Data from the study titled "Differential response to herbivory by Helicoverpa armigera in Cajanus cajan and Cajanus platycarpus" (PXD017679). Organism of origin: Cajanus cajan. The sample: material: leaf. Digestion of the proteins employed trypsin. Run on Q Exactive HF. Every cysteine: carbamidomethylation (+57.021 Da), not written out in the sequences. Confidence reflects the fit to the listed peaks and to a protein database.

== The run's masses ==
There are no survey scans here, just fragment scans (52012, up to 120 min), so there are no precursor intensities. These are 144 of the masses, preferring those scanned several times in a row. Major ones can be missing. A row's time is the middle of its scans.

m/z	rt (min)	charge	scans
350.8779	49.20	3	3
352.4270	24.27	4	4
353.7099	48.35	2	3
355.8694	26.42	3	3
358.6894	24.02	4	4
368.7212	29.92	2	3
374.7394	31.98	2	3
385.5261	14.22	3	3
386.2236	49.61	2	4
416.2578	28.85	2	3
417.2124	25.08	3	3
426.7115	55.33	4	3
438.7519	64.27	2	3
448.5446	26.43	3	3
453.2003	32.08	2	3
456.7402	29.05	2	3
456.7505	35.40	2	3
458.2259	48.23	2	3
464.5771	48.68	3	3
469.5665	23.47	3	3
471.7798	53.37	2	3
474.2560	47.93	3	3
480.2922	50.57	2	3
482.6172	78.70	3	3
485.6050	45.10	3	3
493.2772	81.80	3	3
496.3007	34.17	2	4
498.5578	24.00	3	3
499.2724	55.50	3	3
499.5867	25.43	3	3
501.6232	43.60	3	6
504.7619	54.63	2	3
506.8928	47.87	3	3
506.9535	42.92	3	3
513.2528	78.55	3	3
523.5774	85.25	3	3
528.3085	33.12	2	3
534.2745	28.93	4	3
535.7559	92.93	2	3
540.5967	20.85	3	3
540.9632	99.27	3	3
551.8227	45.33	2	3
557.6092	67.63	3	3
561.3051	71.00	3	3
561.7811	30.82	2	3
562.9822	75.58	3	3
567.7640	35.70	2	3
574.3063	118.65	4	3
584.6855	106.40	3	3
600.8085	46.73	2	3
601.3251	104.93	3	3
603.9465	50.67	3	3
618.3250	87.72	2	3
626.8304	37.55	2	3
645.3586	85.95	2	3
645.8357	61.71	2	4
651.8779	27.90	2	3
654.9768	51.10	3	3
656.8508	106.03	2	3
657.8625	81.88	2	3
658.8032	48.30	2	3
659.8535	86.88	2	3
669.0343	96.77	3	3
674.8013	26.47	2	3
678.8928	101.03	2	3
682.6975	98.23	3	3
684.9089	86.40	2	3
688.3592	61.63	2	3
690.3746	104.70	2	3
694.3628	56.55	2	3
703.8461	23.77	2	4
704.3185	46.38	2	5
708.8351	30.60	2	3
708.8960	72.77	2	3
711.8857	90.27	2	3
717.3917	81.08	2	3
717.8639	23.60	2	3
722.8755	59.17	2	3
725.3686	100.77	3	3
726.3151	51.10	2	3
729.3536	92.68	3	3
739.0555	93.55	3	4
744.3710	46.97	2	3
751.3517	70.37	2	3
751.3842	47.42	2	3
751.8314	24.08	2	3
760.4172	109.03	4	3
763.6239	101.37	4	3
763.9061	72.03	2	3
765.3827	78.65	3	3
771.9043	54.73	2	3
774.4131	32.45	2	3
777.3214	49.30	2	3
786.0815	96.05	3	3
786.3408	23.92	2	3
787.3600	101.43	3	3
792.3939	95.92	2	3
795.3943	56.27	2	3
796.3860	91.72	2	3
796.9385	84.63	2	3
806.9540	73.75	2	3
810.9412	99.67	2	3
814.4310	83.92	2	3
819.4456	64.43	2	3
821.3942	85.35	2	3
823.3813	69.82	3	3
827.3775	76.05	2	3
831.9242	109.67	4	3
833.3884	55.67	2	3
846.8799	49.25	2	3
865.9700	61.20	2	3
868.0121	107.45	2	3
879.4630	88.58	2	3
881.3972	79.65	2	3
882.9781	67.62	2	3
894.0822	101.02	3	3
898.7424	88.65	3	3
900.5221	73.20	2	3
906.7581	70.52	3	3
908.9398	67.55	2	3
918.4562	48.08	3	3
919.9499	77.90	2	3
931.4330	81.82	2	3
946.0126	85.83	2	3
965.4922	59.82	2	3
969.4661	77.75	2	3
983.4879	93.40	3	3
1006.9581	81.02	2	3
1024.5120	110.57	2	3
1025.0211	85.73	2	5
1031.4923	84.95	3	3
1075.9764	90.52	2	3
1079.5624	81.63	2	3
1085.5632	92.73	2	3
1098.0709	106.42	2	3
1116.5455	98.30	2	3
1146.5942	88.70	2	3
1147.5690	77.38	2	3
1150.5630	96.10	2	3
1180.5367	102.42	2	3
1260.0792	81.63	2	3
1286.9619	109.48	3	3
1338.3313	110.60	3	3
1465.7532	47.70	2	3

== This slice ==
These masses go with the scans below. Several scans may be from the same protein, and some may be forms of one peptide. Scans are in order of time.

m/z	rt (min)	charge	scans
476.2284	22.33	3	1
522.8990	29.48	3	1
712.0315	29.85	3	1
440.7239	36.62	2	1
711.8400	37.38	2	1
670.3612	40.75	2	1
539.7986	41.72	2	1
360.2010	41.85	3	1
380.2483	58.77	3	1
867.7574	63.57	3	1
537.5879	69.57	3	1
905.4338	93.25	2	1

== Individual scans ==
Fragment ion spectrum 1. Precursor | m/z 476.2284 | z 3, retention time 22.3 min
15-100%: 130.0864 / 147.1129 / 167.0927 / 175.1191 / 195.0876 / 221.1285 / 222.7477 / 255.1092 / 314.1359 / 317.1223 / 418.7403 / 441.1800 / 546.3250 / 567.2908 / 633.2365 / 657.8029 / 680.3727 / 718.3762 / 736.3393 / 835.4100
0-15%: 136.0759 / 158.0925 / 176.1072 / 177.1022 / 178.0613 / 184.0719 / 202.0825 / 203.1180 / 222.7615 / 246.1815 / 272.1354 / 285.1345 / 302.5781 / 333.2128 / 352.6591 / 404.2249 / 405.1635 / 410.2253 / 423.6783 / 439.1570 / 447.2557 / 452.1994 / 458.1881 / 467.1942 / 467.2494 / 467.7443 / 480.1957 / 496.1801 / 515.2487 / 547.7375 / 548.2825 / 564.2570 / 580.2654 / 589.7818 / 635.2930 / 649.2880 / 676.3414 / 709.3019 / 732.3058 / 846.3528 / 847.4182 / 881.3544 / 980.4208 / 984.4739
Interpreted peaks: [(130.0864, "y_1-NH3"), (147.1129, "y_1"), (221.1285, "a_2"), (246.1815, "y_2"), (333.2128, "y_3"), (439.1570, "internal HEGD"), (441.1800, "b_8²⁺"), (447.2557, "y_4"), (546.3250, "y_5"), (547.7375, "b_10²⁺"), (580.2654, "b_5"), (589.7818, "y_11²⁺"), (709.3019, "b_6"), (718.3762, "y_7"), (847.4182, "y_8"), (881.3544, "b_8"), (980.4208, "b_9"), (984.4739, "y_9")]
Possible identities: {"TFHGHEGDVNSVK": "99%"}

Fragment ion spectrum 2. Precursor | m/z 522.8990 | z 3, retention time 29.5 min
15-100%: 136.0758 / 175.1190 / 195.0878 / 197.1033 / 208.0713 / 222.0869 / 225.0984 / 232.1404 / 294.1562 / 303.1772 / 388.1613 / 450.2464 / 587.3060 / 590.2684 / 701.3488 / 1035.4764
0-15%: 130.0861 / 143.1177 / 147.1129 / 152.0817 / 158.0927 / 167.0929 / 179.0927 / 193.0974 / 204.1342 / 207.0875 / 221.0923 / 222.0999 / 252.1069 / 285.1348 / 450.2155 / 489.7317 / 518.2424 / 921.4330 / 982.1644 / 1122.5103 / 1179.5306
Interpreted peaks: [(136.0758, "Y immonium"), (158.0927, "y_1-NH3"), (175.1190, "y_1"), (193.0974, "internal YG-CO"), (197.1033, "a_2"), (207.0875, "b_2-H2O"), (221.0923, "internal YG"), (225.0984, "b_2"), (232.1404, "y_2"), (252.1069, "internal NH"), (285.1348, "internal HF"), (294.1562, "y_5²⁺"), (303.1772, "y_3"), (388.1613, "b_3"), (450.2464, "y_4"), (489.7317, "y_9²⁺"), (518.2424, "y_10²⁺"), (587.3060, "y_5"), (590.2684, "y_12²⁺"), (701.3488, "y_6"), (921.4330, "y_8"), (1035.4764, "y_10"), (1122.5103, "y_11"), (1179.5306, "y_12")]
Possible identities: {"SHYGSGGGYNHFAGR": "99%"}

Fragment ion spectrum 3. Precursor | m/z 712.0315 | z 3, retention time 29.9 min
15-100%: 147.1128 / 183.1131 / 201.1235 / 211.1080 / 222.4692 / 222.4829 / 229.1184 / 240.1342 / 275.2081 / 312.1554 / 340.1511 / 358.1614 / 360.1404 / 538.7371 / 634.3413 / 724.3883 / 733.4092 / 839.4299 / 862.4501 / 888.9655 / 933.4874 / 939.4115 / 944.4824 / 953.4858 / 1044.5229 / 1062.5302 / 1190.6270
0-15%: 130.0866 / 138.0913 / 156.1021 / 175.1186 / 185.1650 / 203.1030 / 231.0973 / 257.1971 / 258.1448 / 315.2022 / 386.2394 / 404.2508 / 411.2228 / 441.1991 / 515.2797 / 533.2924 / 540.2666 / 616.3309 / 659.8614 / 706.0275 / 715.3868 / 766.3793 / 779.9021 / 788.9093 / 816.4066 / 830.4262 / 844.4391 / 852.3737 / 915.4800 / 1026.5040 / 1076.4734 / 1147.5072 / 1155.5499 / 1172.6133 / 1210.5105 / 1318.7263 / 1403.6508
Interpreted peaks: none
Possible identities: unidentified

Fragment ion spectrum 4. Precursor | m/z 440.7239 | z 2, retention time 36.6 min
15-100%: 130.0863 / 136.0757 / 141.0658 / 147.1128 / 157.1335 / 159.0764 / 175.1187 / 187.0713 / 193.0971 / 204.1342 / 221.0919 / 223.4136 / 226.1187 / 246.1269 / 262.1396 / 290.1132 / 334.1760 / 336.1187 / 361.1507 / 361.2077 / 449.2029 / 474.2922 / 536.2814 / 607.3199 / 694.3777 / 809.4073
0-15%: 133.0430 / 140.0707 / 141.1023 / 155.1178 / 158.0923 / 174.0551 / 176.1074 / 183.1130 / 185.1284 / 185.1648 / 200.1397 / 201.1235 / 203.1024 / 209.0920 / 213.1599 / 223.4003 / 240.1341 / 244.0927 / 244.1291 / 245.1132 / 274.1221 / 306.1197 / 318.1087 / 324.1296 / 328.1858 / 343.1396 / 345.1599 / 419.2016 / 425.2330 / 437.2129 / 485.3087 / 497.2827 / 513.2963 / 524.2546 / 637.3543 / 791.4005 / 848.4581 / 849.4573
Interpreted peaks: [(130.0863, "y_1-NH3"), (136.0757, "Y immonium"), (147.1128, "y_1"), (159.0764, "a_2"), (187.0713, "b_2"), (244.0927, "b_3"), (244.1291, "y_2-H2O"), (245.1132, "y_2-NH3"), (262.1396, "y_2"), (328.1858, "internal LVD"), (334.1760, "internal GYL"), (336.1187, "internal DGY"), (361.2077, "y_3"), (449.2029, "internal DGYL"), (474.2922, "y_4"), (637.3543, "y_5"), (694.3777, "y_6"), (791.4005, "y_7-H2O"), (809.4073, "y_7")]
Possible identities: {"ADGYLVDK": "99%"}

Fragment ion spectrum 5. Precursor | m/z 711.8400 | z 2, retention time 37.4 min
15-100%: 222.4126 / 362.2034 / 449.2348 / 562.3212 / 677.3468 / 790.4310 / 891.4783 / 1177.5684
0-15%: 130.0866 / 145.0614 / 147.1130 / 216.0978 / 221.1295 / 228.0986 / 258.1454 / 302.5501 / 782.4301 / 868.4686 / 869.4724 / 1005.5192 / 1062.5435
Interpreted peaks: none
Possible identities: no peptide assigned

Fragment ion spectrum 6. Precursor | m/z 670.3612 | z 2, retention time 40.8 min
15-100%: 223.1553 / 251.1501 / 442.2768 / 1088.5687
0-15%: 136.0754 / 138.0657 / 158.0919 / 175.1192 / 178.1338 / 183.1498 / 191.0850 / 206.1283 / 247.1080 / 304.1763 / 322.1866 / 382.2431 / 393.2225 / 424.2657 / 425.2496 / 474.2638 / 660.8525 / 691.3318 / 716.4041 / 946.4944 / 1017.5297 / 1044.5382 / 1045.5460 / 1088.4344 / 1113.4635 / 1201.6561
Interpreted peaks: [(158.0919, "y_1-NH3"), (175.1192, "y_1"), (223.1553, "a_2"), (251.1501, "b_2"), (304.1763, "b_3-H2O"), (322.1866, "b_3"), (393.2225, "b_4"), (660.8525, "prec-H2O²⁺"), (716.4041, "y_6"), (946.4944, "y_8"), (1017.5297, "y_9"), (1088.5687, "y_10"), (1201.6561, "y_11")]
Possible identities: {"HLAATETVNNLR via the M+1 peak": "99%"}

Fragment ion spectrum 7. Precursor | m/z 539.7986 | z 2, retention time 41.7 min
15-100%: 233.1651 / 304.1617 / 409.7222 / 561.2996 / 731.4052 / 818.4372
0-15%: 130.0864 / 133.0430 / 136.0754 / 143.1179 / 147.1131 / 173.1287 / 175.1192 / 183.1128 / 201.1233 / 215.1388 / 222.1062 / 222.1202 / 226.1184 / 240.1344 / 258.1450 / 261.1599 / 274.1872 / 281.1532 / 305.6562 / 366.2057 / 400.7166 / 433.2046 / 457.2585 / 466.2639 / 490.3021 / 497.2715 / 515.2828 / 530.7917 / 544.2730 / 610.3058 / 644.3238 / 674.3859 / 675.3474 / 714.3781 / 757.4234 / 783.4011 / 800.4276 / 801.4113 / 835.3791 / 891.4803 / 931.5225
Interpreted peaks: [(173.1287, "internal LS-CO"), (175.1192, "y_1"), (183.1128, "internal LS-H2O"), (201.1233, "internal LS"), (233.1651, "a_2"), (240.1344, "internal KE-H2O"), (258.1450, "internal KE"), (261.1599, "b_2"), (281.1532, "y_4²⁺"), (304.1617, "y_2"), (366.2057, "y_6²⁺"), (400.7166, "y_7-H2O²⁺"), (409.7222, "y_7²⁺"), (433.2046, "y_3"), (457.2585, "y_8-H2O²⁺"), (466.2639, "y_8²⁺"), (530.7917, "prec-H2O²⁺"), (544.2730, "y_4-NH3"), (561.2996, "y_4"), (674.3859, "y_5"), (714.3781, "y_6-NH3"), (731.4052, "y_6"), (757.4234, "b_7-H2O"), (800.4276, "y_7-H2O"), (801.4113, "y_7-NH3"), (818.4372, "y_7"), (931.5225, "y_8")]
Possible identities: {"FLSGLKEER": "99%"}

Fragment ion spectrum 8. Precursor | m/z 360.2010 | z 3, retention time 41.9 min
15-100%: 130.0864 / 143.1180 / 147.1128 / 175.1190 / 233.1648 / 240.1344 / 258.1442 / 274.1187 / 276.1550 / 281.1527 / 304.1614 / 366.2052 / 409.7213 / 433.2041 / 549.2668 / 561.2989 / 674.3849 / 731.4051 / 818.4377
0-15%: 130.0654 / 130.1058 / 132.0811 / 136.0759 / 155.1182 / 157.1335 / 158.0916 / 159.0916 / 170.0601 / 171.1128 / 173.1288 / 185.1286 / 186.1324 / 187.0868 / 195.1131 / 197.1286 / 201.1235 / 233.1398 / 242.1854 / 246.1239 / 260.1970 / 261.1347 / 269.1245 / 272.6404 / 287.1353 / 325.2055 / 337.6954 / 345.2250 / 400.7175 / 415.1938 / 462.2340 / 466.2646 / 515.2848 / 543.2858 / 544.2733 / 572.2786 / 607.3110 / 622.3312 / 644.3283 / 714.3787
Same neutral mass as scan 7, in a different charge state and at about the same time. Shared peaks include that scan's y_4, y_4²⁺, y_5, y_6, y_6²⁺, y_7, y_7²⁺ and y_8²⁺.
Interpreted peaks: [(143.1180, "internal GL-CO"), (158.0916, "y_1-NH3"), (171.1128, "internal GL"), (173.1288, "internal LS-CO"), (175.1190, "y_1"), (201.1235, "internal LS"), (233.1648, "a_2"), (240.1344, "internal KE-H2O"), (242.1854, "internal LK"), (258.1442, "internal KE"), (272.6404, "y_4-NH3²⁺"), (281.1527, "y_4²⁺"), (287.1353, "y_2-NH3"), (304.1614, "y_2"), (337.6954, "y_5²⁺"), (366.2052, "y_6²⁺"), (400.7175, "y_7-H2O²⁺"), (409.7213, "y_7²⁺"), (415.1938, "y_3-H2O"), (433.2041, "y_3"), (466.2646, "y_8²⁺"), (543.2858, "y_4-H2O"), (544.2733, "y_4-NH3"), (561.2989, "y_4"), (674.3849, "y_5"), (714.3787, "y_6-NH3"), (731.4051, "y_6"), (818.4377, "y_7")]
Possible identities: {"FLSGLKEER": "99%"}

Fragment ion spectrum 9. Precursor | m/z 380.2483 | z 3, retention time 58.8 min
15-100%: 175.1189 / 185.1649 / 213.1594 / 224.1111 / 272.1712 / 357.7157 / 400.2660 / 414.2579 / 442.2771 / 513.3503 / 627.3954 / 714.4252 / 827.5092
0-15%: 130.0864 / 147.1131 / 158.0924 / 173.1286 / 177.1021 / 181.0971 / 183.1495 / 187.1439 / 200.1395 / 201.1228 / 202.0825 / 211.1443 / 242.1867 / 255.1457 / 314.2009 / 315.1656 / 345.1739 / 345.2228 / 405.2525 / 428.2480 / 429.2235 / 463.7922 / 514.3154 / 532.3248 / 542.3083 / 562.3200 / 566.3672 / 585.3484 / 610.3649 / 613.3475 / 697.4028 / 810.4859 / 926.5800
Interpreted peaks: [(158.0924, "y_1-NH3"), (173.1286, "internal LS-CO"), (175.1189, "y_1"), (185.1649, "a_2"), (201.1228, "internal LS"), (202.0825, "internal SN"), (213.1594, "b_2"), (242.1867, "internal LK"), (255.1457, "y_2-NH3"), (272.1712, "y_2"), (314.2009, "y_5²⁺"), (315.1656, "internal LSN"), (357.7157, "y_6²⁺"), (400.2660, "y_3"), (405.2525, "y_7-H2O²⁺"), (414.2579, "y_7²⁺"), (428.2480, "internal LSNL"), (463.7922, "y_8²⁺"), (513.3503, "y_4"), (610.3649, "y_5-NH3"), (627.3954, "y_5"), (697.4028, "y_6-NH3"), (714.4252, "y_6"), (810.4859, "y_7-NH3"), (827.5092, "y_7"), (926.5800, "y_8")]
Possible identities: {"VIVLSNLKPR": "99%"}

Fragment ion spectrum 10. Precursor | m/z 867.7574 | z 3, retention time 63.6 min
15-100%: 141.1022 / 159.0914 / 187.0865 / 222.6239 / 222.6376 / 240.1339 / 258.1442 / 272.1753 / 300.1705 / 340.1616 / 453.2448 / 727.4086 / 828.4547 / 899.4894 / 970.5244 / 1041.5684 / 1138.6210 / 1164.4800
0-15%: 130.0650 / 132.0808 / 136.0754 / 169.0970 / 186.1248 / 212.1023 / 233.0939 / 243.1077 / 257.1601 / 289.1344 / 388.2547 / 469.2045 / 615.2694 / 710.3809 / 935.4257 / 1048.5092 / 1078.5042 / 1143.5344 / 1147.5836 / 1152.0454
Interpreted peaks: [(141.1022, "internal PA-CO"), (159.0914, "W immonium"), (169.0970, "internal PA"), (212.1023, "internal PN"), (240.1339, "internal PAA"), (243.1077, "internal NQ"), (257.1601, "y_2-H2O"), (258.1442, "y_2-NH3"), (272.1753, "a_2"), (300.1705, "b_2"), (340.1616, "internal NQP"), (388.2547, "y_3"), (453.2448, "internal PNQI"), (710.3809, "y_6-NH3"), (727.4086, "y_6"), (828.4547, "y_7"), (899.4894, "y_8"), (970.5244, "y_9"), (1041.5684, "y_10"), (1138.6210, "y_11")]
Possible identities: {"IWFGTEDEKDNQPAAATPNQIQK": "90%"}

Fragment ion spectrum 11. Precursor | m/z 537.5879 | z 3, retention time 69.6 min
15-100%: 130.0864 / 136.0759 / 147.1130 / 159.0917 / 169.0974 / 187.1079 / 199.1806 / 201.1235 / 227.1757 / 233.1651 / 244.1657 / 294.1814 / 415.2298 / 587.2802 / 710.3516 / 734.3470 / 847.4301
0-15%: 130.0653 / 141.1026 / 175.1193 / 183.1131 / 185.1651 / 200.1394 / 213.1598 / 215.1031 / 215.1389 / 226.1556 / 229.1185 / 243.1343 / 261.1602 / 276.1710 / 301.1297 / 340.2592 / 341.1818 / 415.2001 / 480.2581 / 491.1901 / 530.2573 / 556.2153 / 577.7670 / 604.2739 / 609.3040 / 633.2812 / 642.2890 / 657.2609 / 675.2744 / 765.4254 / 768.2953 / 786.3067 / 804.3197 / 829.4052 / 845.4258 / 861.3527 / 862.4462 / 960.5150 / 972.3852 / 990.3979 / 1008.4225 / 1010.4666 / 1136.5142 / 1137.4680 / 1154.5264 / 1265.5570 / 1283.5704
Interpreted peaks: [(130.0864, "y_1-NH3"), (136.0759, "Y immonium"), (147.1130, "y_1"), (159.0917, "W immonium"), (187.1079, "a_2"), (215.1031, "b_2"), (276.1710, "y_2-H2O"), (294.1814, "y_2"), (415.2001, "y_6-H2O²⁺"), (480.2581, "y_3"), (577.7670, "y_9²⁺"), (609.3040, "y_4"), (633.2812, "y_10-H2O²⁺"), (642.2890, "y_10²⁺"), (710.3516, "y_5"), (829.4052, "y_6-H2O"), (1010.4666, "y_7"), (1136.5142, "y_9-H2O"), (1154.5264, "y_9"), (1265.5570, "y_10-H2O"), (1283.5704, "y_10")]
Possible identities: {"VDIEGSYHTEWFK": "99%"}
Likely co-fragmented peptide: LIIFGDGNPK/2 at m/z 537.30, with b_2 227.1757, y_2 244.1657, b_3 340.2592, y_4 415.2298, y_5 530.2573, y_6 587.2802, y_7 734.3470, y_8 847.4301, y_9 960.5150

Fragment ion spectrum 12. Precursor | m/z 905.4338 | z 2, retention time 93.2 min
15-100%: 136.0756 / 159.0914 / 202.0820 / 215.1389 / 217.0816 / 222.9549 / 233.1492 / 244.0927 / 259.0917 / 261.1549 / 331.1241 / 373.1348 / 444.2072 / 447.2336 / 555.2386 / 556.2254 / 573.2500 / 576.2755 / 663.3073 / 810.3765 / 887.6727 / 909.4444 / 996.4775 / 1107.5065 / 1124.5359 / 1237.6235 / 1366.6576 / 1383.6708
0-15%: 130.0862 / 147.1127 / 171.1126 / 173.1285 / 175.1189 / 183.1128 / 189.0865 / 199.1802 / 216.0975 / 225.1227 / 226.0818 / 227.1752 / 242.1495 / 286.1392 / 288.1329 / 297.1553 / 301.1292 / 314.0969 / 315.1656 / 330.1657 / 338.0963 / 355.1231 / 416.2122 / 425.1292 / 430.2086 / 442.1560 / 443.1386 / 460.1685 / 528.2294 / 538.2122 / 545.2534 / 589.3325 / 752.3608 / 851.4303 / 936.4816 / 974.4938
Interpreted peaks: [(130.0862, "y_1-NH3"), (147.1127, "y_1"), (159.0914, "W immonium"), (173.1285, "a_2"), (183.1128, "b_2-H2O"), (189.0865, "internal SE-CO"), (202.0820, "internal SN"), (216.0975, "internal QS"), (217.0816, "internal SE"), (226.0818, "internal NE-H2O"), (242.1495, "internal LQ"), (244.0927, "internal NE"), (259.0917, "internal EE"), (261.1549, "y_2"), (297.1553, "b_3-H2O"), (301.1292, "internal WN"), (315.1656, "b_3"), (331.1241, "internal SNE"), (355.1231, "internal NEE-H2O"), (373.1348, "internal NEE"), (416.2122, "a_4"), (430.2086, "y_3-NH3"), (444.2072, "b_4"), (447.2336, "y_3"), (460.1685, "internal SNEE"), (545.2534, "a_5"), (555.2386, "b_5-H2O"), (556.2254, "b_5-NH3"), (573.2500, "b_5"), (576.2755, "y_4"), (663.3073, "y_5"), (810.3765, "y_6"), (909.4444, "y_7"), (996.4775, "y_8"), (1107.5065, "y_9-NH3"), (1124.5359, "y_9"), (1237.6235, "y_10"), (1366.6576, "y_11")]
Possible identities: {"LSNEELQSVFSEWNK": "99%"}

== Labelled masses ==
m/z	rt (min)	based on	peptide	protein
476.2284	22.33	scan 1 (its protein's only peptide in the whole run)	TFHGHEGDVNSVK	Guanine nucleotide-binding protein subunit beta-2 (A0A151U7B8) (rests on one peptide)
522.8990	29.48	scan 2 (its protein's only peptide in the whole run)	SHYGSGGGYNHFAGR	Cytochrome b5 domain-containing protein 2 (A0A151SZK0) (rests on one peptide)
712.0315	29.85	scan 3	unknown	-
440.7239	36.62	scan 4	ADGYLVDK	phosphogluconate dehydrogenase (NADP(+)-dependent, decarboxylating) (A0A151UAY8)
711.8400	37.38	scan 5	unknown	-
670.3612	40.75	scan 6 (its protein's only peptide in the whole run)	HLAATETVNNLR via the M+1 peak	Guanine nucleotide-binding protein subunit beta-2 (A0A151U7B8) (rests on one peptide)
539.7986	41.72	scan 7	FLSGLKEER	phosphogluconate dehydrogenase (NADP(+)-dependent, decarboxylating) (A0A151UAY8)
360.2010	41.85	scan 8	FLSGLKEER	phosphogluconate dehydrogenase (NADP(+)-dependent, decarboxylating) (A0A151UAY8)
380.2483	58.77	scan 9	VIVLSNLKPR	Tyrosyl-tRNA synthetase, cytoplasmic (A0A151TLM3)
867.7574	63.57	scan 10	IWFGTEDEKDNQPAAATPNQIQK	Tyrosyl-tRNA synthetase, cytoplasmic (A0A151TLM3)
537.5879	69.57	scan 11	VDIEGSYHTEWFK	phosphogluconate dehydrogenase (NADP(+)-dependent, decarboxylating) (A0A151UAY8)
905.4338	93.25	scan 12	LSNEELQSVFSEWNK	phosphogluconate dehydrogenase (NADP(+)-dependent, decarboxylating) (A0A151UAY8)

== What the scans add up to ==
- Scans 1 and 6: 2 peptides of Guanine nucleotide-binding protein subunit beta-2 (KK1_007874, A0A151U7B8). These scans cover residues 10-21 and 243-255 of its 377 residues.
- Scans 4, 7, 8, 11 and 12: 4 peptides of phosphogluconate dehydrogenase (NADP(+)-dependent, decarboxylating) (KK1_020724, A0A151UAY8). These scans cover residues 27-41, 63-70, 106-114 and 191-203 of its 210 residues.
- Scans 9 and 10: 2 peptides of Tyrosyl-tRNA synthetase, cytoplasmic (KK1_021570, A0A151TLM3). These scans cover residues 141-150 and 187-209 of its 253 residues.